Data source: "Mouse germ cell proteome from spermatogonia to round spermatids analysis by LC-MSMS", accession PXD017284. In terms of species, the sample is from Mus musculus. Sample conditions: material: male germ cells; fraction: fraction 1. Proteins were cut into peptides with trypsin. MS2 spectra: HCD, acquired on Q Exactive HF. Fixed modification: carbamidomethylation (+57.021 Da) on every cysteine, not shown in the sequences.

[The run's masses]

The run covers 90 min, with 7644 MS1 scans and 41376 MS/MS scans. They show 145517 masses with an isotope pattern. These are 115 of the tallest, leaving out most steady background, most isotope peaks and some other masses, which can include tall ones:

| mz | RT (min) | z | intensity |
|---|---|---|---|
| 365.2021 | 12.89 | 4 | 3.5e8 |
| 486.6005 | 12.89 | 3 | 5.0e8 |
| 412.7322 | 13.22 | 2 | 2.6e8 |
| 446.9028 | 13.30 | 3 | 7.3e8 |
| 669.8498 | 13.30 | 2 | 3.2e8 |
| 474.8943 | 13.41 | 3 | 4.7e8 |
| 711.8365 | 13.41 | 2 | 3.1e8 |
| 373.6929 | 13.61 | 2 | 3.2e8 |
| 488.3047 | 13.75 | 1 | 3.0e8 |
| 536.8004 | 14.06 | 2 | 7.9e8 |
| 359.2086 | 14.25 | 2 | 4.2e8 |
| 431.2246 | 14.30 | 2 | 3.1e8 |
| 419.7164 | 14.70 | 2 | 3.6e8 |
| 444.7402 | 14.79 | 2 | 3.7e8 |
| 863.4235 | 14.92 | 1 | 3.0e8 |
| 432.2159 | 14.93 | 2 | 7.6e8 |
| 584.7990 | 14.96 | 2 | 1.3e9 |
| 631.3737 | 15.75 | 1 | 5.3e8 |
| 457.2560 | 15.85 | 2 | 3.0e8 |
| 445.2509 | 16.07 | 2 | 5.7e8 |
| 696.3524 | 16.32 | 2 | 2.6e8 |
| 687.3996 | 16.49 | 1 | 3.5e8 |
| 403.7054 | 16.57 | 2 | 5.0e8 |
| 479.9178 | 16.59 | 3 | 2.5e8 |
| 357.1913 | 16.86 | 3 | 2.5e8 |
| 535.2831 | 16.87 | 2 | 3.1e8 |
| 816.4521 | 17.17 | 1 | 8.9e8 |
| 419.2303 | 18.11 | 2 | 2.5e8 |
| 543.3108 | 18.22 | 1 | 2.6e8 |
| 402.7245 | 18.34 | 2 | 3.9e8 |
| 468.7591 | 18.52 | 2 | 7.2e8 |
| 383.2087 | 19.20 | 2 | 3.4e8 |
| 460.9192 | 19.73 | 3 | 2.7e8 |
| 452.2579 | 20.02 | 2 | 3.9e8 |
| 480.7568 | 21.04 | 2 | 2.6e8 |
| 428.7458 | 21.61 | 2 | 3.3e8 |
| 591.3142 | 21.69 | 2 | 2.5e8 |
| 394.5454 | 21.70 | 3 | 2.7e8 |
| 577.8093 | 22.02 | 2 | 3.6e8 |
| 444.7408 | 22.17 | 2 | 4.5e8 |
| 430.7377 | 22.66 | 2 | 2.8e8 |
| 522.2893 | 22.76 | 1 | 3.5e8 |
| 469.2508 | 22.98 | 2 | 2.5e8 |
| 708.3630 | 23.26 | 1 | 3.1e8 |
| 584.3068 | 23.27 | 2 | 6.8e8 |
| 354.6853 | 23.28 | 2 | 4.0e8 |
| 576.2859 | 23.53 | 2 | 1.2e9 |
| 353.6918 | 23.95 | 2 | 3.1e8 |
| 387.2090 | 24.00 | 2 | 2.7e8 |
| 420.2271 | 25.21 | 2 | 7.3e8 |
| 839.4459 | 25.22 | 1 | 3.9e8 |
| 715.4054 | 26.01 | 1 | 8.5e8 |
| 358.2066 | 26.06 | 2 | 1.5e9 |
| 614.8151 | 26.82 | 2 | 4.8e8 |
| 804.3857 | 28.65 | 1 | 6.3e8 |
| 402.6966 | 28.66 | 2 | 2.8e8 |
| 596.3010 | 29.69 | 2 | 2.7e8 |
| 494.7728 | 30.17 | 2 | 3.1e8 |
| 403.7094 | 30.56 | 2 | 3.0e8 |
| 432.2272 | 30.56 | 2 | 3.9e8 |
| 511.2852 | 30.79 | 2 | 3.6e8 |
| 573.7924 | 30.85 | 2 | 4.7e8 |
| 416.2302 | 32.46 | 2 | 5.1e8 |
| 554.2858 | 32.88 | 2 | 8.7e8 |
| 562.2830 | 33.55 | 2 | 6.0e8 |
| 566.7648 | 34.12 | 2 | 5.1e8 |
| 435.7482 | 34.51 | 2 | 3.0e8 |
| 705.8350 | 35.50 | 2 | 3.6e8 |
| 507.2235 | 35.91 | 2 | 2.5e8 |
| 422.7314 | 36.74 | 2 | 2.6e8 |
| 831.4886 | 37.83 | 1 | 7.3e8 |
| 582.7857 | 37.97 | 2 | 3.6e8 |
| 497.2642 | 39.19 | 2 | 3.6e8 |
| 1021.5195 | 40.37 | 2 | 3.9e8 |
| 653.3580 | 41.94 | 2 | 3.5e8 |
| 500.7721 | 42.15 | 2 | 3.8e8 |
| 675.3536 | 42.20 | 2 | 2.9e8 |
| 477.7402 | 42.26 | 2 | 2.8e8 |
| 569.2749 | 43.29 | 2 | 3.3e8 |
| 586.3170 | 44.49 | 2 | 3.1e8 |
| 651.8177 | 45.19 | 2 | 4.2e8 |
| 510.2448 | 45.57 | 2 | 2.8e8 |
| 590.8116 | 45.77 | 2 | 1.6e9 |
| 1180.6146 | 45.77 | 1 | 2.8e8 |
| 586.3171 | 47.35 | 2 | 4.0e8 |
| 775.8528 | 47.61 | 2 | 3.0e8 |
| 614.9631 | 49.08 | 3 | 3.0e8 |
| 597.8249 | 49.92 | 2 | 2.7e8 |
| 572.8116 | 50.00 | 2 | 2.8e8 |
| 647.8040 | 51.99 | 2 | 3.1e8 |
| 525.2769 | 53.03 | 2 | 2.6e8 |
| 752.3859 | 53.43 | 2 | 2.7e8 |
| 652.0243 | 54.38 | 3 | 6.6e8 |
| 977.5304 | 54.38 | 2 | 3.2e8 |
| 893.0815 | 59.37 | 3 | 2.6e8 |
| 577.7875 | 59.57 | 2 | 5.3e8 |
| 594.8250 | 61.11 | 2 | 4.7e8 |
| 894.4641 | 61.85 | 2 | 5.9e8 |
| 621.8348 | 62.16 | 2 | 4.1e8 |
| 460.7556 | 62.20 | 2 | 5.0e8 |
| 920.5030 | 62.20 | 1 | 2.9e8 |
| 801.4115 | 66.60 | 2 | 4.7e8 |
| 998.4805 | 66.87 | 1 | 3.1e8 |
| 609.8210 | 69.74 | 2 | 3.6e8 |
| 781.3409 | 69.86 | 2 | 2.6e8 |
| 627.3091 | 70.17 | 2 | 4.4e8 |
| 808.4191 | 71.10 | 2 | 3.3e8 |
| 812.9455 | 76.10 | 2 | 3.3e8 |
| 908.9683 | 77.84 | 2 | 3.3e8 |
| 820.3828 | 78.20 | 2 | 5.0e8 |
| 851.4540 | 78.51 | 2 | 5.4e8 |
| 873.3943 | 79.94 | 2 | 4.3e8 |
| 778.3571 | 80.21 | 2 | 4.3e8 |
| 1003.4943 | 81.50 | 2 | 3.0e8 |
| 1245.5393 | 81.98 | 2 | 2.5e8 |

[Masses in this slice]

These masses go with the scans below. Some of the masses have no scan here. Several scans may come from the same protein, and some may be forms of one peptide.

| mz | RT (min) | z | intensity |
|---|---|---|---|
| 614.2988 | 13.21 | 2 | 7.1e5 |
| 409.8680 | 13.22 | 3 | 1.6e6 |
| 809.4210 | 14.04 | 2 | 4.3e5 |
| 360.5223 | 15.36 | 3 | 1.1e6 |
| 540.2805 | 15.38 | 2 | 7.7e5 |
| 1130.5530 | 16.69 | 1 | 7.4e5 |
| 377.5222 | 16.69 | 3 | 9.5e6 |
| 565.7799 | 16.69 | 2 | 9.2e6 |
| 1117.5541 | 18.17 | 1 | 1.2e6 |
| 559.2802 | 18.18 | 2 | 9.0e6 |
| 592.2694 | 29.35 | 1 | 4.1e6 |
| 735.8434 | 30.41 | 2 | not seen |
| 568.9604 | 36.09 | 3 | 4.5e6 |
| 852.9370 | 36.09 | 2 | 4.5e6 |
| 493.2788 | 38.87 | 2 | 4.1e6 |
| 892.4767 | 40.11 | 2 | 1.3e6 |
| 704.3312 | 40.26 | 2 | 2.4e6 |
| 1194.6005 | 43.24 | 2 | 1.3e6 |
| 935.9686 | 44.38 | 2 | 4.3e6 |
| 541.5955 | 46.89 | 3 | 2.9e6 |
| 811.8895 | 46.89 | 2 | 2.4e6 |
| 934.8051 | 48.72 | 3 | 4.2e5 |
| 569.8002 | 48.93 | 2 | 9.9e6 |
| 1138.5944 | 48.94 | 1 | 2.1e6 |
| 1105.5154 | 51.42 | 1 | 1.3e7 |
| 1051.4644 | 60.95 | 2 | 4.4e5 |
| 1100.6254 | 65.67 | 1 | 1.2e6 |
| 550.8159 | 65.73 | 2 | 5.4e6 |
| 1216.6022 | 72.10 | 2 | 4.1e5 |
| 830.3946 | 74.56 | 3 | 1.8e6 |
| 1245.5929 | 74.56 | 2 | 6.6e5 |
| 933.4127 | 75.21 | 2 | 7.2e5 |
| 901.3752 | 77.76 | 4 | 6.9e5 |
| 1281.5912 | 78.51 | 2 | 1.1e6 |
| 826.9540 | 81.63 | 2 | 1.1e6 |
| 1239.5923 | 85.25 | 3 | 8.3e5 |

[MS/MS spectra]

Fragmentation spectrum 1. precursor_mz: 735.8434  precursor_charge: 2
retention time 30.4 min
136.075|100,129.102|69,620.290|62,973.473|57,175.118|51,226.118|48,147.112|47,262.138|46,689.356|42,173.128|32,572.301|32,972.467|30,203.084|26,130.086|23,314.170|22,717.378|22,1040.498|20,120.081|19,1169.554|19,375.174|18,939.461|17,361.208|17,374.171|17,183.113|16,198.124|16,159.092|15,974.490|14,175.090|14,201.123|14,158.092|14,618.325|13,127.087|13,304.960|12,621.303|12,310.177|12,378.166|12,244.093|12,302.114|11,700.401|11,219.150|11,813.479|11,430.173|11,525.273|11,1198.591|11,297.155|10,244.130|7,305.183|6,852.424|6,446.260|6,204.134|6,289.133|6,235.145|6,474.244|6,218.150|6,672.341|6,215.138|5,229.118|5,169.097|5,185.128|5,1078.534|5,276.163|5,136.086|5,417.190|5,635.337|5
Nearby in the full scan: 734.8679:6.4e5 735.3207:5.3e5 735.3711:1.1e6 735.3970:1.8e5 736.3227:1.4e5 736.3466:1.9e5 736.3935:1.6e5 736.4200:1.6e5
Suggested sequence: AMVETSYPSQTTR
Assignment confidence: firm
From: Early growth response protein 1 (Egr1, P08046)
Matched peaks: 175.118 -> y1, 276.163 -> y2, 689.356 -> y6, 852.424 -> y7, 939.461 -> y8, 1040.498 -> y9, 1169.554 -> y10, 203.084 -> b2, 158.092 -> y1-NH3, 672.341 -> y6-NH3, 175.090 -> a2, 136.075 -> imm. Y

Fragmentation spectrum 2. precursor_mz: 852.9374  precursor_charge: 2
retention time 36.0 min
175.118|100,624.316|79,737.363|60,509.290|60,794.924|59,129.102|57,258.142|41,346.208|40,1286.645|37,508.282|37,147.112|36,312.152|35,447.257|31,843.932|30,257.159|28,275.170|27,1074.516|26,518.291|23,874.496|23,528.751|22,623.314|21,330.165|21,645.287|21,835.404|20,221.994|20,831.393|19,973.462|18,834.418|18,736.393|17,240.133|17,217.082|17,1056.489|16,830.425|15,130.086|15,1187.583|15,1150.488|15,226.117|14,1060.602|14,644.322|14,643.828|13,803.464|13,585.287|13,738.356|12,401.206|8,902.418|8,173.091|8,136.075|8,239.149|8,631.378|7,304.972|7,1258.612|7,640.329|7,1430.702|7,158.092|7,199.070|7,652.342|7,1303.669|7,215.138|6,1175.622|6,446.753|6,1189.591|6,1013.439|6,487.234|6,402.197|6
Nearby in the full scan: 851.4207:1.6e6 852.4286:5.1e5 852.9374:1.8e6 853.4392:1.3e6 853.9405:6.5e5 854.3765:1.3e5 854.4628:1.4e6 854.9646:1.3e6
Suggested sequence: KGSEQDSVAATLATAQK
Assignment confidence: firm
From: Coiled-coil and C2 domain-containing protein 1B (Cc2d1b, Q8BRN9)
Matched peaks: 147.112 -> y1, 275.170 -> y2, 346.208 -> y3, 447.257 -> y4, 518.291 -> y5, 631.378 -> y6, 803.464 -> y8, 874.496 -> y9, 1060.602 -> y11, 1175.622 -> y12, 1303.669 -> y13, 652.342 -> y13++, 402.197 -> b4, 645.287 -> b6, 831.393 -> b8, 902.418 -> b9, 973.462 -> b10, 487.234 -> b10++, 1074.516 -> b11, 1187.583 -> b12, 1258.612 -> b13, 1430.702 -> b15, 129.102 -> y1-H2O, 130.086 -> y1-NH3, 257.159 -> y2-H2O, 258.142 -> y2-NH3, 1286.645 -> y13-NH3, 643.828 -> y13-NH3++, 1056.489 -> b11-H2O, 528.751 -> b11-H2O++, 585.287 -> b12-H2O++, 843.932 -> parent-H2O++, 173.091 -> internal-AT, 199.070 -> internal-SE-H2O, 215.138 -> internal-TL, 217.082 -> internal-SE

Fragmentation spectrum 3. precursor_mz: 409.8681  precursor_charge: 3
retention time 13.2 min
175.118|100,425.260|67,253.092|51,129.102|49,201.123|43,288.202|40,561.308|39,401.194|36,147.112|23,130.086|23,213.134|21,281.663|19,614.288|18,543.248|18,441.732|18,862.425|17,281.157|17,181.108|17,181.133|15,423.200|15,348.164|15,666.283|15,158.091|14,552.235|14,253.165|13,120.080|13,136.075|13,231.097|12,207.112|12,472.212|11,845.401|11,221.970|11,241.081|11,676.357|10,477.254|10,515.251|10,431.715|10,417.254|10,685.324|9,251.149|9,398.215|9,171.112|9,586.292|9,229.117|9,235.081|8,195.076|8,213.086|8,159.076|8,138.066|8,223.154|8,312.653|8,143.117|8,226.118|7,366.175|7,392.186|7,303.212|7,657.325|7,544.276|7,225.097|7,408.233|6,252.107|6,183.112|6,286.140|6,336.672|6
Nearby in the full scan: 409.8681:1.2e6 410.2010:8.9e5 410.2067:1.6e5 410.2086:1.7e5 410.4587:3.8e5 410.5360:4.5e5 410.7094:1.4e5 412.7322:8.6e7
Suggested sequence: HDLGENHHLR
Assignment confidence: firm
From: Polypyrimidine tract-binding protein 1 (Ptbp1, P17225) (or a close relative)
Matched peaks: 175.118 -> y1, 288.202 -> y2, 425.260 -> y3, 213.134 -> y3++, 281.663 -> y4++, 676.357 -> y5, 862.425 -> y7, 431.715 -> y7++, 253.092 -> b2, 366.175 -> b3, 423.200 -> b4, 552.235 -> b5, 666.283 -> b6, 158.091 -> y1-NH3, 408.233 -> y3-NH3, 845.401 -> y7-NH3, 235.081 -> b2-H2O, 348.164 -> b3-H2O, 225.097 -> a2, 143.117 -> internal-LG-CO, 171.112 -> internal-LG, 201.123 -> internal-DL-CO, 223.154 -> internal-HL-CO, 229.117 -> internal-DL, 251.149 -> internal-HL, 252.107 -> internal-NH, 286.140 -> internal-DLG

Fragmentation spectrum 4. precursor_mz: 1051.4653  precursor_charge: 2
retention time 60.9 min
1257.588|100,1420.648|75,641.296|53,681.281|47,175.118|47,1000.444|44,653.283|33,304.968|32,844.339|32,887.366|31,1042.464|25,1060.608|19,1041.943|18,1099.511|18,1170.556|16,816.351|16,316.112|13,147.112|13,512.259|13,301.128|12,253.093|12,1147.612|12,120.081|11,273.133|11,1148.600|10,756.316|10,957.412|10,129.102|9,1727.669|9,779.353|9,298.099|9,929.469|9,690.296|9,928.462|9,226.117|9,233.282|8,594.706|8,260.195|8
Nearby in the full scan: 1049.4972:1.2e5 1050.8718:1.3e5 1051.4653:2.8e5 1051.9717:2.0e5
Suggested sequence: EADLDHYSAVIMDEAHER isolated at M+1
Assignment confidence: firm
From: Pre-mRNA-splicing factor ATP-dependent RNA helicase PRP16 (Dhx38, Q80X98)
Matched peaks: 175.118 -> y1, 512.259 -> y4, 641.296 -> y5, 756.316 -> y6, 887.366 -> y7, 1000.444 -> y8, 1099.511 -> y9, 1170.556 -> y10, 1257.588 -> y11, 1420.648 -> y12, 779.353 -> y13++, 316.112 -> b3, 681.281 -> b6, 844.339 -> b7, 298.099 -> b3-H2O, 653.283 -> a6, 816.351 -> a7, 1041.943 -> parent-H2O++, 1042.464 -> parent-NH3++, 253.093 -> internal-DH, 273.133 -> internal-HY-CO, 301.128 -> internal-HY

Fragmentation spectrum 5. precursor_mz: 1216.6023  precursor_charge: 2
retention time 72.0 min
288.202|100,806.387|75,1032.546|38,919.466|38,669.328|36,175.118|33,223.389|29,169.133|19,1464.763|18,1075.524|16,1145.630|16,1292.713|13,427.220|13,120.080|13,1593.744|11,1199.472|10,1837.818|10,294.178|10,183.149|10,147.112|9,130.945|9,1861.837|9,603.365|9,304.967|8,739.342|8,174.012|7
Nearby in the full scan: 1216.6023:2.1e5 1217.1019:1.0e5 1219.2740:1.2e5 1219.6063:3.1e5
Suggested sequence: VPSPLTDEEGDFILIHHEDLR
Assignment confidence: good
From: Coiled-coil and C2 domain-containing protein 1B (Cc2d1b, Q8BRN9)
Matched peaks: 175.118 -> y1, 288.202 -> y2, 669.328 -> y5, 806.387 -> y6, 919.466 -> y7, 1032.546 -> y8, 1145.630 -> y9, 1292.713 -> y10, 1464.763 -> y12, 169.133 -> a2, 427.220 -> internal-PLTD, 120.080 -> imm. F

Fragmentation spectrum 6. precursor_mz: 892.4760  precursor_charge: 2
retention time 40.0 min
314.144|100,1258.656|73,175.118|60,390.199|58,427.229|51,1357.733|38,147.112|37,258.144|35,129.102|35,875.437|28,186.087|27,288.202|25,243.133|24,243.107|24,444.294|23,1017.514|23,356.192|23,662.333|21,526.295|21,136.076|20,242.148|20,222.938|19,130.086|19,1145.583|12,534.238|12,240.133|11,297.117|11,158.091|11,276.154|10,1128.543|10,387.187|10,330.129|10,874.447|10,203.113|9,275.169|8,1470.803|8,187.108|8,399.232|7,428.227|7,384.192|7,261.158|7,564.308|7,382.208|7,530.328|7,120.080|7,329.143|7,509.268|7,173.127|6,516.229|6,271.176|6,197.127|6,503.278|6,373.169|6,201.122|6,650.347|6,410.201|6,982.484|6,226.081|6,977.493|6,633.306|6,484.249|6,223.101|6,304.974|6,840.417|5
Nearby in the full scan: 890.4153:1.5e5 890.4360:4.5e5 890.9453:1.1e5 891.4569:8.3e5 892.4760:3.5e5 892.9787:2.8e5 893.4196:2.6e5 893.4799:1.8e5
Suggested sequence: ANQLVLQNQLKEEEK
Assignment confidence: firm
From: BRCA1-associated protein (Brap, Q99MP8)
Matched peaks: 147.112 -> y1, 276.154 -> y2, 534.238 -> y4, 662.333 -> y5, 1017.514 -> y8, 509.268 -> y8++, 1145.583 -> y9, 1258.656 -> y10, 1357.733 -> y11, 1470.803 -> y12, 186.087 -> b2, 314.144 -> b3, 427.229 -> b4, 526.295 -> b5, 129.102 -> y1-H2O, 130.086 -> y1-NH3, 258.144 -> y2-H2O, 387.187 -> y3-H2O, 516.229 -> y4-H2O, 1128.543 -> y9-NH3, 297.117 -> b3-NH3, 410.201 -> b4-NH3, 158.091 -> a2, 399.232 -> a4, 242.148 -> internal-QL, 243.107 -> internal-NQ, 356.192 -> internal-NQL, 484.249 -> internal-LQNQ

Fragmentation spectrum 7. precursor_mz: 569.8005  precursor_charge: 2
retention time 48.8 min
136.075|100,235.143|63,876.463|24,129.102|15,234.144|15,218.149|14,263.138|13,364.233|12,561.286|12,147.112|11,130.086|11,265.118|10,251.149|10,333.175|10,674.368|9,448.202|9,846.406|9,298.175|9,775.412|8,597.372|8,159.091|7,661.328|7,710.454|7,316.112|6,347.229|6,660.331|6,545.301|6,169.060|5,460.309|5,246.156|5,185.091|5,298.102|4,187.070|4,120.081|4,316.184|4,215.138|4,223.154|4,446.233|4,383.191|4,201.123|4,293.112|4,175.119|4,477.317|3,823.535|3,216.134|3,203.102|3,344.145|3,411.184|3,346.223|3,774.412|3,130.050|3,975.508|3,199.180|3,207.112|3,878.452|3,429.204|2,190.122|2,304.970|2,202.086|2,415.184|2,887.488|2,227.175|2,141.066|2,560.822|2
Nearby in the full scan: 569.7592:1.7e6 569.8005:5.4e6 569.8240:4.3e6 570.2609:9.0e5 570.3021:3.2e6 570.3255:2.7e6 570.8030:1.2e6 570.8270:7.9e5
Suggested sequence: YVTTILDDAK
Assignment confidence: firm
From: Transcription initiation factor TFIID subunit 9B (Taf9b, Q6NZA9) (or a close relative)
Matched peaks: 147.112 -> y1, 218.149 -> y2, 333.175 -> y3, 448.202 -> y4, 561.286 -> y5, 674.368 -> y6, 775.412 -> y7, 876.463 -> y8, 263.138 -> b2, 129.102 -> y1-H2O, 130.086 -> y1-NH3, 201.123 -> y2-NH3, 235.143 -> a2, 185.091 -> internal-TT-H2O, 199.180 -> internal-IL-CO, 203.102 -> internal-TT, 215.138 -> internal-TI, 227.175 -> internal-IL, 298.175 -> internal-TTI-H2O, 316.184 -> internal-TTI, 344.145 -> internal-LDD, 136.075 -> imm. Y
Probable second peptide in the scan: EGEIIHLISK, 2+, precursor 569.82. Ions: 187.070 -> b2, 234.144 -> y2, 316.112 -> b3, 347.229 -> y3, 460.309 -> y4, 597.372 -> y5, 710.454 -> y6, 823.535 -> y7

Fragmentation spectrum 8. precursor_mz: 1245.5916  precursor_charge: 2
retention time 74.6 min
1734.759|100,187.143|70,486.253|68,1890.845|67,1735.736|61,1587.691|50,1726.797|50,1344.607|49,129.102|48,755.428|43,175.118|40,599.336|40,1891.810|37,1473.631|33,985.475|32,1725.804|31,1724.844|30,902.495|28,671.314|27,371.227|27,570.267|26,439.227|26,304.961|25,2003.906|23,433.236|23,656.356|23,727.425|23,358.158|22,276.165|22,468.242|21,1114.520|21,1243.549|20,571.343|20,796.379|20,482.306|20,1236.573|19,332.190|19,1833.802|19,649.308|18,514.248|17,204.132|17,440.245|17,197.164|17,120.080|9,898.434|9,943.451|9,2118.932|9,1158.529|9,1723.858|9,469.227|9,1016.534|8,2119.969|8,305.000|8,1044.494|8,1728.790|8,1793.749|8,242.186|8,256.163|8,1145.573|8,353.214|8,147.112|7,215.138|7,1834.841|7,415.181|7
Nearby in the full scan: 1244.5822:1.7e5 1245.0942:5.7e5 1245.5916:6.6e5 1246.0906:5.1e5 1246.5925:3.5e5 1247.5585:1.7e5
Suggested sequence: KLEDLGVFNETEESNLTMYTR isolated at M+1
Assignment confidence: firm
From: ATPase family AAA domain-containing protein 2 (Atad2, G3X963)
Matched peaks: 175.118 -> y1, 276.165 -> y2, 439.227 -> y3, 570.267 -> y4, 671.314 -> y5, 898.434 -> y7, 985.475 -> y8, 1114.520 -> y9, 1243.549 -> y10, 1344.607 -> y11, 1473.631 -> y12, 1587.691 -> y13, 1734.759 -> y14, 1833.802 -> y15, 1890.845 -> y16, 2003.906 -> y17, 2118.932 -> y18, 242.186 -> b2, 371.227 -> b3, 486.253 -> b4, 599.336 -> b5, 656.356 -> b6, 755.428 -> b7, 902.495 -> b8, 1016.534 -> b9, 1145.573 -> b10, 796.379 -> b14++, 353.214 -> b3-H2O, 468.242 -> b4-H2O, 469.227 -> b4-NH3, 571.343 -> a5, 1236.573 -> parent-NH3++, 187.143 -> internal-LT-CO, 215.138 -> internal-LT, 358.158 -> internal-LED, 415.181 -> internal-EDLG, 120.080 -> imm. F

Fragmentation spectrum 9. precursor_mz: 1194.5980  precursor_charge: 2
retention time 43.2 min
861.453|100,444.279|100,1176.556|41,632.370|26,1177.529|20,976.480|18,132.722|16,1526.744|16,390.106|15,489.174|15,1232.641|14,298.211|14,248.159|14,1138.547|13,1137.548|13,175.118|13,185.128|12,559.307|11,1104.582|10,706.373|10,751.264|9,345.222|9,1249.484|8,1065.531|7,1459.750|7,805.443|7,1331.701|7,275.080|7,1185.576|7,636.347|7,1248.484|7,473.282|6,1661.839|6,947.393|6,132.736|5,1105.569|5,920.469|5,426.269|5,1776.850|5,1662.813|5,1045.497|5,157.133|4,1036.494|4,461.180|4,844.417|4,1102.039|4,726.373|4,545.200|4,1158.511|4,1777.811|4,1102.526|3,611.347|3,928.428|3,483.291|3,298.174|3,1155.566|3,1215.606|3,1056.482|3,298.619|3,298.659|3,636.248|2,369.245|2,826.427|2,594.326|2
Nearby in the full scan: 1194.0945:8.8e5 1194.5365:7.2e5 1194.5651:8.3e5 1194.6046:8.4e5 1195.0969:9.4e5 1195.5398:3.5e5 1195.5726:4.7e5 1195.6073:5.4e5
Suggested sequence: ALLANQDSDQVQKDPQYQGLR isolated at M+1
Assignment confidence: firm
From: Serine--tRNA ligase, mitochondrial (Sars2, Q9JJL8)
Matched peaks: 175.118 -> y1, 345.222 -> y3, 473.282 -> y4, 636.347 -> y5, 861.453 -> y7, 976.480 -> y8, 1104.582 -> y9, 1232.641 -> y10, 1331.701 -> y11, 1459.750 -> y12, 1661.839 -> y14, 1776.850 -> y15, 1045.497 -> y18++, 1102.039 -> y19++, 185.128 -> b2, 298.211 -> b3, 369.245 -> b4, 483.291 -> b5, 611.347 -> b6, 726.373 -> b7, 928.428 -> b9, 1056.482 -> b10, 1155.566 -> b11, 706.373 -> b13++, 1526.744 -> b14, 844.417 -> y7-NH3, 1215.606 -> y10-NH3, 1036.494 -> y18-H2O++, 594.326 -> b6-NH3, 1137.548 -> b11-H2O, 1138.547 -> b11-NH3, 157.133 -> a2, 1185.576 -> parent-NH3++

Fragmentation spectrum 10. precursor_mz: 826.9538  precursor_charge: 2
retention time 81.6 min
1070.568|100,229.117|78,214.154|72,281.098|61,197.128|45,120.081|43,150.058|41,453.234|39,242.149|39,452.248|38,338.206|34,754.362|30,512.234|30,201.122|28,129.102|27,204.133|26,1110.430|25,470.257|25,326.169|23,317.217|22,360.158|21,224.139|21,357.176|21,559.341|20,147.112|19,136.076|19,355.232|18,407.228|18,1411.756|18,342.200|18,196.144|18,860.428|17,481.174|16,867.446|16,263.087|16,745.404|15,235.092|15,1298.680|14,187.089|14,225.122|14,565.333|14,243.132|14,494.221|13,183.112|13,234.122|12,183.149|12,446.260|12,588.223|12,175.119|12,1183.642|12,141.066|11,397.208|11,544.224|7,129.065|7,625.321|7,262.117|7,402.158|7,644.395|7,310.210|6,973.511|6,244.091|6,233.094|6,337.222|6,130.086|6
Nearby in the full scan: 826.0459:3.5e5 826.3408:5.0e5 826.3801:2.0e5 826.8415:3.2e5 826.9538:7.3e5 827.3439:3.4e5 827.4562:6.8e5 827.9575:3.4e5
Suggested sequence: QLLDLPLDADLEIGK
Assignment confidence: firm
From: Centromere/kinetochore protein zw10 homolog (Zw10, O54692)
Matched peaks: 147.112 -> y1, 204.133 -> y2, 317.217 -> y3, 446.260 -> y4, 559.341 -> y5, 745.404 -> y7, 860.428 -> y8, 973.511 -> y9, 1070.568 -> y10, 1183.642 -> y11, 1298.680 -> y12, 1411.756 -> y13, 242.149 -> b2, 355.232 -> b3, 470.257 -> b4, 129.102 -> y1-H2O, 130.086 -> y1-NH3, 224.139 -> b2-H2O, 225.122 -> b2-NH3, 337.222 -> b3-H2O, 338.206 -> b3-NH3, 452.248 -> b4-H2O, 453.234 -> b4-NH3, 565.333 -> b5-H2O, 214.154 -> a2, 201.122 -> internal-LD-CO, 229.117 -> internal-LD, 243.132 -> internal-LE, 326.169 -> internal-DLP, 342.200 -> internal-LLD, 397.208 -> internal-PLDA, 512.234 -> internal-PLDAD

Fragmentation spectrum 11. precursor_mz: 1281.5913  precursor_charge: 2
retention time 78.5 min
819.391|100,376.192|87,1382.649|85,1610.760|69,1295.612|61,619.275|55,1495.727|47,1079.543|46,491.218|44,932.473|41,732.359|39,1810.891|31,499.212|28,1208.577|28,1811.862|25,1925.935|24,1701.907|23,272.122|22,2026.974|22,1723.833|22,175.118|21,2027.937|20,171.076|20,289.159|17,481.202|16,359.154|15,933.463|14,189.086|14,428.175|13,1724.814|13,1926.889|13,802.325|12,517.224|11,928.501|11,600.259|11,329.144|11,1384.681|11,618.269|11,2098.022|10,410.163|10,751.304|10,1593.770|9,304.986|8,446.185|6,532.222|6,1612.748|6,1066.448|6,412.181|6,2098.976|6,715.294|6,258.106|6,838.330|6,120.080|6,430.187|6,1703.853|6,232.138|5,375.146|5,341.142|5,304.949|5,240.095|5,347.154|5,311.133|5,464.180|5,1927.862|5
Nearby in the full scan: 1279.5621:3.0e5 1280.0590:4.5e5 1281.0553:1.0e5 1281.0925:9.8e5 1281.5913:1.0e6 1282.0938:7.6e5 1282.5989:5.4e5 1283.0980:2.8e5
Suggested sequence: STTSSATDSLDLSSEFLSLQDSGGR isolated at M+1
Assignment confidence: firm
From: ATPase family AAA domain-containing protein 2 (Atad2, G3X963)
Matched peaks: 175.118 -> y1, 232.138 -> y2, 289.159 -> y3, 376.192 -> y4, 491.218 -> y5, 619.275 -> y6, 732.359 -> y7, 819.391 -> y8, 932.473 -> y9, 1079.543 -> y10, 1208.577 -> y11, 1295.612 -> y12, 1382.649 -> y13, 1495.727 -> y14, 1610.760 -> y15, 1723.833 -> y16, 1810.891 -> y17, 189.086 -> b2, 751.304 -> b8, 838.330 -> b9, 1066.448 -> b11, 171.076 -> b2-H2O, 272.122 -> b3-H2O, 359.154 -> b4-H2O, 446.185 -> b5-H2O, 517.224 -> b6-H2O, 618.269 -> b7-H2O, 347.154 -> internal-TSSA, 120.080 -> imm. F

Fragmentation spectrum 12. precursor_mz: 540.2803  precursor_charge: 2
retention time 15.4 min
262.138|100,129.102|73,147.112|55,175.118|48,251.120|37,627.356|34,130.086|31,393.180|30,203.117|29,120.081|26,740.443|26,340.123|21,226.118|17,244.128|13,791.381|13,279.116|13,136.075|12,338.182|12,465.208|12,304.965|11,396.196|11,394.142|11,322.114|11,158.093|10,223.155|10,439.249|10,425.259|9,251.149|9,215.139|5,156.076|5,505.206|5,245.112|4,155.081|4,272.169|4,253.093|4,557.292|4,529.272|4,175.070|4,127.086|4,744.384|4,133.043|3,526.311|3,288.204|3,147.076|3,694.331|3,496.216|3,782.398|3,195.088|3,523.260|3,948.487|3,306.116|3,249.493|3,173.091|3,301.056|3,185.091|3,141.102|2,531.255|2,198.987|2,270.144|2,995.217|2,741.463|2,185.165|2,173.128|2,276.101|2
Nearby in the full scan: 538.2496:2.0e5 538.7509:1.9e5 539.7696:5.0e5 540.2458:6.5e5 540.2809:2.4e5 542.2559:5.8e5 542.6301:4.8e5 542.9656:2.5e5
Suggested sequence: SDHLTTHIR
Assignment confidence: firm
From: Early growth response protein 1 (Egr1, P08046) (or a close relative)
Matched peaks: 175.118 -> y1, 288.204 -> y2, 425.259 -> y3, 526.311 -> y4, 627.356 -> y5, 740.443 -> y6, 439.249 -> y7++, 340.123 -> b3, 158.093 -> y1-NH3, 322.114 -> b3-H2O, 175.070 -> a2

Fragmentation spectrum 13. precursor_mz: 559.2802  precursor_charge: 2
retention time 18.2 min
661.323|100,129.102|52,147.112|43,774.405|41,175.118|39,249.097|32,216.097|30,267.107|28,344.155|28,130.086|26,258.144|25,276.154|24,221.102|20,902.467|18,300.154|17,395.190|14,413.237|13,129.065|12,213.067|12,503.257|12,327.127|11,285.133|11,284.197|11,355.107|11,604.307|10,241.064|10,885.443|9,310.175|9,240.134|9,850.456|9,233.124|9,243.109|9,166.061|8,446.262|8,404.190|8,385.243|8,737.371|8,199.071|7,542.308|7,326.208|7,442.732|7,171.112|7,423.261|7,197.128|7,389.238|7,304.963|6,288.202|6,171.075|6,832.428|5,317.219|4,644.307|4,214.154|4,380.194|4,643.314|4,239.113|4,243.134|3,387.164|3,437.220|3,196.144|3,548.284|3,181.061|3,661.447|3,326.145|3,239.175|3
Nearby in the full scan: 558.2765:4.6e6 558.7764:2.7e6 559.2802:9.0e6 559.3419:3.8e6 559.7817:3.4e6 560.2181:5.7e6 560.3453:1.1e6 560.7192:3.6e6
Suggested sequence: TNQIGTVNDR
Assignment confidence: firm
From: IST1 homolog (Ist1, Q9CX00)
Matched peaks: 175.118 -> y1, 404.190 -> y3, 503.257 -> y4, 604.307 -> y5, 661.323 -> y6, 774.405 -> y7, 902.467 -> y8, 216.097 -> b2, 344.155 -> b3, 387.164 -> y3-NH3, 643.314 -> y6-H2O, 885.443 -> y8-NH3, 442.732 -> y8-H2O++, 199.071 -> b2-NH3, 326.145 -> b3-H2O, 327.127 -> b3-NH3, 240.134 -> internal-GTV-H2O, 258.144 -> internal-GTV

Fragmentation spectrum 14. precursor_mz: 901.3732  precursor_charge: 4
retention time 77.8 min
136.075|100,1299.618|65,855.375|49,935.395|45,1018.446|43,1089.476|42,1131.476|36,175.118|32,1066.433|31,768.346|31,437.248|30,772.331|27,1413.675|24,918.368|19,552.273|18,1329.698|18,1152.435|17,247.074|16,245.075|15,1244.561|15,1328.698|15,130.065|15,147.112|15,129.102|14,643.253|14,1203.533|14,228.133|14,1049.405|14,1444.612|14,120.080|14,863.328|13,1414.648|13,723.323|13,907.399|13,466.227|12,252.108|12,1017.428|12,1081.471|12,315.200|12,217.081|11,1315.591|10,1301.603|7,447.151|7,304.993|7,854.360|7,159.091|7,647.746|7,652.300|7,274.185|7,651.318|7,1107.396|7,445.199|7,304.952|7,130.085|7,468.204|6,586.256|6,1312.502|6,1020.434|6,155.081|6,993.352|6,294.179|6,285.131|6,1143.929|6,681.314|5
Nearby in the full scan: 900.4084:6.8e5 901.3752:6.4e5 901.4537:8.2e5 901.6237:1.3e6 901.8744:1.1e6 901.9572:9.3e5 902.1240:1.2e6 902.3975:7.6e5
Suggested sequence: QADRDWYMMDEGYDEFHNPLAYSSEDYVR
Assignment confidence: firm
From: Pre-mRNA-splicing factor ATP-dependent RNA helicase PRP16 (Dhx38, Q80X98)
Matched peaks: 175.118 -> y1, 274.185 -> y2, 437.248 -> y3, 552.273 -> y4, 681.314 -> y5, 768.346 -> y6, 855.375 -> y7, 1018.446 -> y8, 1089.476 -> y9, 1299.618 -> y11, 1413.675 -> y12, 1081.471 -> y18++, 586.256 -> b5, 772.331 -> b6, 935.395 -> b7, 468.204 -> b7++, 1066.433 -> b8, 1312.502 -> b10, 1152.435 -> b18++, 918.368 -> b7-NH3, 1049.405 -> b8-NH3, 647.746 -> b10-H2O++, 1143.929 -> b18-NH3++, 907.399 -> a7, 217.081 -> internal-SE, 245.075 -> internal-DE, 247.074 -> internal-MD, 252.108 -> internal-HN, 285.131 -> internal-FH, 120.080 -> imm. F, 136.075 -> imm. Y, 159.091 -> imm. W

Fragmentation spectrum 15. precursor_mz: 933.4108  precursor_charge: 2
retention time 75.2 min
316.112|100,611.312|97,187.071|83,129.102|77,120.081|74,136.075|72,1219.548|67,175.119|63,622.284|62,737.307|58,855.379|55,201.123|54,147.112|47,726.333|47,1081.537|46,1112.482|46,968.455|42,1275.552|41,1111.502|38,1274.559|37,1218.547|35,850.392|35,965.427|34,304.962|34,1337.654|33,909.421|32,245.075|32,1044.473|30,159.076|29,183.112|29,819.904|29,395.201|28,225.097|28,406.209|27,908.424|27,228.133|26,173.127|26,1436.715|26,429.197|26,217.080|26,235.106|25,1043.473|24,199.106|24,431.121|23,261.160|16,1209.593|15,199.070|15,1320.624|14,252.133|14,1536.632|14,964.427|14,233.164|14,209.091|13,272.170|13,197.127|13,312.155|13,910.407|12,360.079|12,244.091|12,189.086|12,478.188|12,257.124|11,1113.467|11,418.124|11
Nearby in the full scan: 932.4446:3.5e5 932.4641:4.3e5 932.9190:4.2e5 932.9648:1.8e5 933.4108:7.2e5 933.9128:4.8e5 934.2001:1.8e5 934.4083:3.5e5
Suggested sequence: ISENFYFDLN(+0.98)SEQMK
Assignment confidence: firm
From: Dedicator of cytokinesis protein 7 (Dock7, Q8R1A4)
Matched peaks: 147.112 -> y1, 406.209 -> y3, 622.284 -> y5, 737.307 -> y6, 850.392 -> y7, 965.427 -> y8, 1112.482 -> y9, 1275.552 -> y10, 201.123 -> b2, 129.102 -> y1-H2O, 183.112 -> b2-H2O, 312.155 -> b3-H2O, 1111.502 -> b9-H2O, 173.127 -> a2, 478.188 -> internal-SENF, 120.081 -> imm. F, 136.075 -> imm. Y

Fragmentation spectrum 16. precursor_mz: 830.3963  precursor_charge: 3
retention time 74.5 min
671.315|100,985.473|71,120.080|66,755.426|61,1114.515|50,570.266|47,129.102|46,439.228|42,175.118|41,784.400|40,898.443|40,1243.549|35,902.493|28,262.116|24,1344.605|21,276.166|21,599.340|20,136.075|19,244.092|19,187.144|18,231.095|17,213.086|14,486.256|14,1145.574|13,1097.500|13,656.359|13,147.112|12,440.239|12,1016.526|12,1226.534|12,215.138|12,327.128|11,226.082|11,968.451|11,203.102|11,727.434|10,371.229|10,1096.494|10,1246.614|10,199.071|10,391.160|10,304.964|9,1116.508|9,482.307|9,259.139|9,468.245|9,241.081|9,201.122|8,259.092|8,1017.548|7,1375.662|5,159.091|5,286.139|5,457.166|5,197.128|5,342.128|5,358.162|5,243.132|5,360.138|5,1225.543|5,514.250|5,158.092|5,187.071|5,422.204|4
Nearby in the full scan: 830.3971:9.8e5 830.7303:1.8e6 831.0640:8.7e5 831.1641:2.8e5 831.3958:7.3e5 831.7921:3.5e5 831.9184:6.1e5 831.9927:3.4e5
Suggested sequence: KLEDLGVFNETEESNLTMYTR
Assignment confidence: firm
From: ATPase family AAA domain-containing protein 2 (Atad2, G3X963)
Matched peaks: 175.118 -> y1, 276.166 -> y2, 439.228 -> y3, 570.266 -> y4, 671.315 -> y5, 784.400 -> y6, 898.443 -> y7, 985.473 -> y8, 1114.515 -> y9, 1243.549 -> y10, 1344.605 -> y11, 371.229 -> b3, 486.256 -> b4, 599.340 -> b5, 656.359 -> b6, 755.426 -> b7, 902.493 -> b8, 1016.526 -> b9, 1145.574 -> b10, 1246.614 -> b11, 1375.662 -> b12, 158.092 -> y1-NH3, 259.139 -> y2-NH3, 422.204 -> y3-NH3, 968.451 -> y8-NH3, 1096.494 -> y9-H2O, 1097.500 -> y9-NH3, 1225.543 -> y10-H2O, 1226.534 -> y10-NH3, 468.245 -> b4-H2O, 727.434 -> a7, 187.144 -> internal-LT-CO, 197.128 -> internal-LT-H2O, 203.102 -> internal-ET-CO, 213.086 -> internal-ET-H2O, 215.138 -> internal-LT, 226.082 -> internal-NE-H2O, 231.095 -> internal-ET, 241.081 -> internal-EE-H2O, 243.132 -> internal-LE, 244.092 -> internal-NE, 259.092 -> internal-EE, 262.116 -> internal-FN, 286.139 -> internal-DLG, 342.128 -> internal-ETE-H2O, 358.162 -> internal-LED, 360.138 -> internal-ETE, 391.160 -> internal-FNE, 120.080 -> imm. F, 136.075 -> imm. Y

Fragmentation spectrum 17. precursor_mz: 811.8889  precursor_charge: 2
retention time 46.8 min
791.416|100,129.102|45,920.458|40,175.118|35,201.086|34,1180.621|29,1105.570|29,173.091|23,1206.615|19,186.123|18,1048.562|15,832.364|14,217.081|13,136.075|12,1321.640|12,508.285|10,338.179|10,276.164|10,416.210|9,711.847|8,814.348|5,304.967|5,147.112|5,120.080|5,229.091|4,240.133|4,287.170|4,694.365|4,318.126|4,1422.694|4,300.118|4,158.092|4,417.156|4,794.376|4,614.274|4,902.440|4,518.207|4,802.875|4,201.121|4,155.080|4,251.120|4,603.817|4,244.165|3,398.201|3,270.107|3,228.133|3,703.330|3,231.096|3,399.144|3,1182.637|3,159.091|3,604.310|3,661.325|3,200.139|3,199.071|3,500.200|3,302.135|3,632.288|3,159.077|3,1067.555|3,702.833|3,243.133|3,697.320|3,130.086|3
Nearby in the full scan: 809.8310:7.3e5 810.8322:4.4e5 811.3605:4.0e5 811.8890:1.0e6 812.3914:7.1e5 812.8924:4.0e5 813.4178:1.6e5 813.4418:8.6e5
Suggested sequence: AETDTGKEPWGLYR
Assignment confidence: firm
From: Serine--tRNA ligase, mitochondrial (Sars2, Q9JJL8)
Matched peaks: 175.118 -> y1, 338.179 -> y2, 508.285 -> y4, 694.365 -> y5, 791.416 -> y6, 920.458 -> y7, 1048.562 -> y8, 1105.570 -> y9, 1206.615 -> y10, 603.817 -> y10++, 1321.640 -> y11, 661.325 -> y11++, 1422.694 -> y12, 711.847 -> y12++, 201.086 -> b2, 302.135 -> b3, 417.156 -> b4, 518.207 -> b5, 703.330 -> b7, 832.364 -> b8, 158.092 -> y1-NH3, 902.440 -> y7-H2O, 702.833 -> y12-H2O++, 399.144 -> b4-H2O, 500.200 -> b5-H2O, 814.348 -> b8-H2O, 173.091 -> a2, 802.875 -> parent-H2O++, 159.077 -> internal-TG, 186.123 -> internal-GK, 199.071 -> internal-TD-H2O, 217.081 -> internal-TD, 231.096 -> internal-ET, 287.170 -> internal-TGK, 300.118 -> internal-TDT-H2O, 318.126 -> internal-TDT, 416.210 -> internal-TGKE, 136.075 -> imm. Y, 159.091 -> imm. W

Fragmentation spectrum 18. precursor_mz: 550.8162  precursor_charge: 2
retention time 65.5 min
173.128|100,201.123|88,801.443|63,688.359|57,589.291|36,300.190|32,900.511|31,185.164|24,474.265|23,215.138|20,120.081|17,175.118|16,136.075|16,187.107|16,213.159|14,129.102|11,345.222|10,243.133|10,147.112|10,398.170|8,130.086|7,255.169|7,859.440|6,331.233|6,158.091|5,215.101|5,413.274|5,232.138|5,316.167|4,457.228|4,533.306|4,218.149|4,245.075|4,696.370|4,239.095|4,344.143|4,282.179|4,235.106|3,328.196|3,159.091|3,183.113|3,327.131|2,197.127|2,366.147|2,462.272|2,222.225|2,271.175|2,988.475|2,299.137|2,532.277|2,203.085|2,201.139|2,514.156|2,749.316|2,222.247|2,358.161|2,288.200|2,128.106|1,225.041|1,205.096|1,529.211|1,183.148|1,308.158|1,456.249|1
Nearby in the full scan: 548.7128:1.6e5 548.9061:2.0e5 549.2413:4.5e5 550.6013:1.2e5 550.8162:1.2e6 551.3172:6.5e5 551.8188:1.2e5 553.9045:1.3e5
Suggested sequence: LSVLNLNEAK
Assignment confidence: firm
From: Uncharacterized protein (4933430I17Rik, Q8BHW4)
Matched peaks: 147.112 -> y1, 218.149 -> y2, 688.359 -> y6, 801.443 -> y7, 900.511 -> y8, 201.123 -> b2, 300.190 -> b3, 413.274 -> b4, 129.102 -> y1-H2O, 130.086 -> y1-NH3, 183.113 -> b2-H2O, 282.179 -> b3-H2O, 173.128 -> a2, 185.164 -> internal-VL-CO, 187.107 -> internal-SV, 213.159 -> internal-VL

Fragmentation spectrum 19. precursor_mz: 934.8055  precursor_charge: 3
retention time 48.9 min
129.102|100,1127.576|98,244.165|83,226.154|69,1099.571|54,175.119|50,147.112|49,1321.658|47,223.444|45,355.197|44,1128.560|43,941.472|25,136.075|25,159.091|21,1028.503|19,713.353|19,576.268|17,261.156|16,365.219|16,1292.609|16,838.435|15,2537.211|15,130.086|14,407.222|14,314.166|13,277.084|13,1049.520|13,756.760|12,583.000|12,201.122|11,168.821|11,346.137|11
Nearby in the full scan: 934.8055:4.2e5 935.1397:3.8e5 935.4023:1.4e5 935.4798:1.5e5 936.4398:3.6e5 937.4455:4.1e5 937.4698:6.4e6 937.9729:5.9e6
Suggested sequence: RLQDAELDSVPKEPSSTVNTEVYPK
Assignment confidence: good
From: Synaptosomal-associated protein 29 (Snap29, Q9ERB0)
Matched peaks: 147.112 -> y1, 244.165 -> y2, 407.222 -> y3, 1321.658 -> y12, 838.435 -> y15++, 713.353 -> b6, 941.472 -> b8, 1028.503 -> b9, 1127.576 -> b10, 129.102 -> y1-H2O, 130.086 -> y1-NH3, 226.154 -> y2-H2O, 1099.571 -> a10, 201.122 -> internal-TV, 355.197 -> internal-PKE, 136.075 -> imm. Y

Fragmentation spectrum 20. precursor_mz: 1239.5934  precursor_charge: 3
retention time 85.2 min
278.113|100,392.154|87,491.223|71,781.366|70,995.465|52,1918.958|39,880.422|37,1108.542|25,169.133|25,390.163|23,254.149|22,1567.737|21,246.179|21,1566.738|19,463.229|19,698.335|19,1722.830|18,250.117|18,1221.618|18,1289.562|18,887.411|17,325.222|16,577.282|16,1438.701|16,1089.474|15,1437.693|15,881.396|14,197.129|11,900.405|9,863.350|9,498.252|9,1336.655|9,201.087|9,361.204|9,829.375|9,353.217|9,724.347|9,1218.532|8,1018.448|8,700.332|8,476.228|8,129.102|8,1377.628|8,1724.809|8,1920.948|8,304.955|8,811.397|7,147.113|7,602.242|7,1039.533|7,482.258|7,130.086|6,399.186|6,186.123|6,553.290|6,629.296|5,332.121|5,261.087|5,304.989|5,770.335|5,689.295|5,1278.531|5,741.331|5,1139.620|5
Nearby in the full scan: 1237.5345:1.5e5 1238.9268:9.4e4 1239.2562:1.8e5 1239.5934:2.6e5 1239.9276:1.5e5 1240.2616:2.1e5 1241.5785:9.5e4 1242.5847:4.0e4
Suggested sequence: NYNVPYEPDSVVM(+15.99)AEAPVGVETDLIDVGFTDDVK isolated at M+3
Assignment confidence: good
From: IST1 homolog (Ist1, Q9CX00)
Matched peaks: 147.113 -> y1, 246.179 -> y2, 361.204 -> y3, 476.228 -> y4, 577.282 -> y5, 724.347 -> y6, 781.366 -> y7, 880.422 -> y8, 995.465 -> y9, 1108.542 -> y10, 1221.618 -> y11, 1336.655 -> y12, 1437.693 -> y13, 1566.738 -> y14, 1722.830 -> y16, 1918.958 -> y18, 278.113 -> b2, 392.154 -> b3, 491.223 -> b4, 1278.531 -> b11, 1377.628 -> b12, 129.102 -> y1-H2O, 130.086 -> y1-NH3, 261.087 -> b2-NH3, 863.350 -> b7-NH3, 250.117 -> a2, 463.229 -> a4, 169.133 -> internal-VP-CO, 197.129 -> internal-VP, 201.087 -> internal-AE, 254.149 -> internal-PVG, 353.217 -> internal-PVGV, 390.163 -> internal-PYE, 399.186 -> internal-PDSV, 482.258 -> internal-PVGVE, 498.252 -> internal-PDSVV, 602.242 -> internal-PYEPD, 1438.701 -> y13 13C, 1567.737 -> y14 13C

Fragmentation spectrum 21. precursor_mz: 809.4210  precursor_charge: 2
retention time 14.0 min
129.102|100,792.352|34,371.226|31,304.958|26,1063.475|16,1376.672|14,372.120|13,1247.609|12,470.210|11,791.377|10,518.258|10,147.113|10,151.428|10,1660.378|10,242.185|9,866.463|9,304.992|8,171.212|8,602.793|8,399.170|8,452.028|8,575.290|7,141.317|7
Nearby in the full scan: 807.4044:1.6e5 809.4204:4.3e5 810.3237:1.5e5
Suggested sequence: LKEAINTSKDQENK
Assignment confidence: good
From: Synaptosomal-associated protein 29 (Snap29, Q9ERB0)
Matched peaks: 147.113 -> y1, 518.258 -> y4, 1247.609 -> y11, 1376.672 -> y12, 242.185 -> b2, 371.226 -> b3, 129.102 -> y1-H2O

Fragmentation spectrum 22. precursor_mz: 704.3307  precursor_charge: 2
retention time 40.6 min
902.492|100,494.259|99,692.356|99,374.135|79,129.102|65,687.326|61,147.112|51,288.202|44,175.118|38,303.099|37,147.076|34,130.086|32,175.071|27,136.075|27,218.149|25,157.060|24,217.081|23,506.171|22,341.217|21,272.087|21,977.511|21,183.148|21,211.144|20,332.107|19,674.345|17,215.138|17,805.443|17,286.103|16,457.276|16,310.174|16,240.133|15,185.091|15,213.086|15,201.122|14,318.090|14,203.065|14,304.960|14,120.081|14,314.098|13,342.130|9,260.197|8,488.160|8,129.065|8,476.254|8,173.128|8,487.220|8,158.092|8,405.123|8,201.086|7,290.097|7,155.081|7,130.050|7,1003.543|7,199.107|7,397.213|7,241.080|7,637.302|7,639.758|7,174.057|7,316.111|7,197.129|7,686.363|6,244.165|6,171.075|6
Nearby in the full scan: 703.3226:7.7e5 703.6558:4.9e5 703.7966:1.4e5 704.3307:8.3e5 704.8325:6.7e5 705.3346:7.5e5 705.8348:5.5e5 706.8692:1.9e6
Suggested sequence: SSDDTPLPTPSYK
Assignment confidence: firm
From: Pre-mRNA-splicing factor ATP-dependent RNA helicase PRP16 (Dhx38, Q80X98)
Matched peaks: 147.112 -> y1, 310.174 -> y2, 494.259 -> y4, 692.356 -> y6, 805.443 -> y7, 902.492 -> y8, 1003.543 -> y9, 175.071 -> b2, 290.097 -> b3, 405.123 -> b4, 506.171 -> b5, 129.102 -> y1-H2O, 130.086 -> y1-NH3, 476.254 -> y4-H2O, 674.345 -> y6-H2O, 157.060 -> b2-H2O, 272.087 -> b3-H2O, 488.160 -> b5-H2O, 147.076 -> a2, 183.148 -> internal-PL-CO, 185.091 -> internal-PS, 199.107 -> internal-TP, 203.065 -> internal-SD, 211.144 -> internal-PL, 217.081 -> internal-DT, 314.098 -> internal-DDT-H2O, 318.090 -> internal-SDD, 332.107 -> internal-DDT, 136.075 -> imm. Y

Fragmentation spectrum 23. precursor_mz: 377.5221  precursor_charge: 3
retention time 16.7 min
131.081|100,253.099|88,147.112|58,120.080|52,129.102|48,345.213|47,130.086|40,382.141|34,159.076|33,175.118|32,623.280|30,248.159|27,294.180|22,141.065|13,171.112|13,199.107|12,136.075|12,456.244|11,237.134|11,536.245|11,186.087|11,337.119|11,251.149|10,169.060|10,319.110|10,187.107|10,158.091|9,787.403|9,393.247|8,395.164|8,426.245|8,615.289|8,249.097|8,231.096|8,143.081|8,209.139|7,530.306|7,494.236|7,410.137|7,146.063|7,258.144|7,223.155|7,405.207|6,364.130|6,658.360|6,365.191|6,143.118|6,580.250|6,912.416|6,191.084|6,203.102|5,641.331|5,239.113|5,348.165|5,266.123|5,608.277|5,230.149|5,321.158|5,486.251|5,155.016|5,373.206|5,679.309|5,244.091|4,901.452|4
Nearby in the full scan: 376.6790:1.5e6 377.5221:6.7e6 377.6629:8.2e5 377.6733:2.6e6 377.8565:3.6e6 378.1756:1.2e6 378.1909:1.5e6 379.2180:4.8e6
Suggested sequence: SAANEQHVFK
Assignment confidence: firm
From: Pre-mRNA-splicing factor ATP-dependent RNA helicase PRP16 (Dhx38, Q80X98)
Matched peaks: 147.112 -> y1, 294.180 -> y2, 393.247 -> y3, 530.306 -> y4, 658.360 -> y5, 787.403 -> y6, 901.452 -> y7, 159.076 -> b2, 129.102 -> y1-H2O, 130.086 -> y1-NH3, 141.065 -> b2-H2O, 131.081 -> a2, 365.191 -> internal-QHV, 395.164 -> internal-EQH, 494.236 -> internal-EQHV, 120.080 -> imm. F

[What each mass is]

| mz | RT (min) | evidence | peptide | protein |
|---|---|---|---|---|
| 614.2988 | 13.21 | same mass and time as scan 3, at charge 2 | HDLGENHHLR | Ptbp1 (or a close relative) |
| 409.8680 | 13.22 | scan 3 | HDLGENHHLR | Ptbp1 (or a close relative) |
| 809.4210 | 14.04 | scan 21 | LKEAINTSKDQENK | Snap29 |
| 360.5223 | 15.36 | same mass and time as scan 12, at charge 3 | SDHLTTHIR | Egr1 (or a close relative) |
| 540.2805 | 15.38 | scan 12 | SDHLTTHIR | Egr1 (or a close relative) |
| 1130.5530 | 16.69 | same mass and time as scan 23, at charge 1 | SAANEQHVFK | Dhx38 |
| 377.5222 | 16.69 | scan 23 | SAANEQHVFK | Dhx38 |
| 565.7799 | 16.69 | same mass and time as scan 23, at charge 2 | SAANEQHVFK | Dhx38 |
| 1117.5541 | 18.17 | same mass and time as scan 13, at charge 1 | TNQIGTVNDR | Ist1 |
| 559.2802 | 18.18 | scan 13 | TNQIGTVNDR | Ist1 |
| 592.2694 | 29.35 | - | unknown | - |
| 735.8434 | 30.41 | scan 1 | AMVETSYPSQTTR | Egr1 |
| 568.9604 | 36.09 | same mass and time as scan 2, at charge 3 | KGSEQDSVAATLATAQK | Cc2d1b |
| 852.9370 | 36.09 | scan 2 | KGSEQDSVAATLATAQK | Cc2d1b |
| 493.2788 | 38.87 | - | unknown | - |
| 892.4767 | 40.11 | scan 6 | ANQLVLQNQLKEEEK | Brap |
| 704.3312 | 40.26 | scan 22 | SSDDTPLPTPSYK | Dhx38 |
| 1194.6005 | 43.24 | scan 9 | ALLANQDSDQVQKDPQYQGLR isolated at M+1 | Sars2 |
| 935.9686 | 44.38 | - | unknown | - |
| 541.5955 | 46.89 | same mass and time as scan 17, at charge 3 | AETDTGKEPWGLYR | Sars2 |
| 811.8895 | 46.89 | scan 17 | AETDTGKEPWGLYR | Sars2 |
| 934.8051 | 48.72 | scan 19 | RLQDAELDSVPKEPSSTVNTEVYPK | Snap29 |
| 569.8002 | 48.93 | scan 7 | YVTTILDDAK | Taf9b (or a close relative) |
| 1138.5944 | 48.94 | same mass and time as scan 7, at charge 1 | YVTTILDDAK | Taf9b (or a close relative) |
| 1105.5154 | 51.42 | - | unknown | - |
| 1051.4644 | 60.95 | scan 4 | EADLDHYSAVIMDEAHER isolated at M+1 | Dhx38 |
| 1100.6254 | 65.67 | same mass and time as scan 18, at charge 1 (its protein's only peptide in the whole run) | LSVLNLNEAK | Uncharacterized protein (Q8BHW4) (rests on one peptide) |
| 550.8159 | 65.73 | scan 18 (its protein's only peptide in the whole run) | LSVLNLNEAK | Uncharacterized protein (Q8BHW4) (rests on one peptide) |
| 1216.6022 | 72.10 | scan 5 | VPSPLTDEEGDFILIHHEDLR | Cc2d1b |
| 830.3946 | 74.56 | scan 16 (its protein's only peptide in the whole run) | KLEDLGVFNETEESNLTMYTR | Atad2 (rests on one peptide) |
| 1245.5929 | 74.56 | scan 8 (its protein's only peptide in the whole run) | KLEDLGVFNETEESNLTMYTR isolated at M+1 | Atad2 (rests on one peptide) |
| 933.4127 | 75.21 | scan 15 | ISENFYFDLN(+0.98)SEQMK | Dock7 |
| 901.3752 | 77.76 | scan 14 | QADRDWYMMDEGYDEFHNPLAYSSEDYVR | Dhx38 |
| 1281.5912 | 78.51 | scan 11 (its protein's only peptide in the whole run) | STTSSATDSLDLSSEFLSLQDSGGR isolated at M+1 | Atad2 (rests on one peptide) |
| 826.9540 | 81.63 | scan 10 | QLLDLPLDADLEIGK | Zw10 |
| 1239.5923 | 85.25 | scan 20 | NYNVPYEPDSVVM(+15.99)AEAPVGVETDLIDVGFTDDVK isolated at M+3 | Ist1 |

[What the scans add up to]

- Scans 1 and 12: 2 peptides of Early growth response protein 1 (Egr1, P08046). These scans cover residues 112-124 and 378-386 of its 533 residues. 1 of the peptides could also come from a close relative.
- Scans 2 and 5: 2 peptides of Coiled-coil and C2 domain-containing protein 1B (Cc2d1b, Q8BRN9). These scans cover residues 453-469 and 581-601 of its 848 residues.
- Scans 4, 14, 22 and 23: 4 peptides of Pre-mRNA-splicing factor ATP-dependent RNA helicase PRP16 (Dhx38, Q80X98). These scans cover residues 31-40, 262-274, 322-350 and 641-658 of its 1228 residues.
- Scans 8, 11 and 16: 2 peptides of ATPase family AAA domain-containing protein 2 (Atad2, G3X963). These scans cover residues 14-38 and 199-219 of its 1364 residues.
- Scans 9 and 17: 2 peptides of Serine--tRNA ligase, mitochondrial (Sars2, Q9JJL8). These scans cover residues 119-139 and 331-344 of its 518 residues.
- Scans 13 and 20: 2 peptides of IST1 homolog (Ist1, Q9CX00). These scans cover residues 138-147 and 172-205 of its 362 residues.
- Scans 19 and 21: 2 peptides of Synaptosomal-associated protein 29 (Snap29, Q9ERB0). These scans cover residues 146-159 and 169-193 of its 260 residues.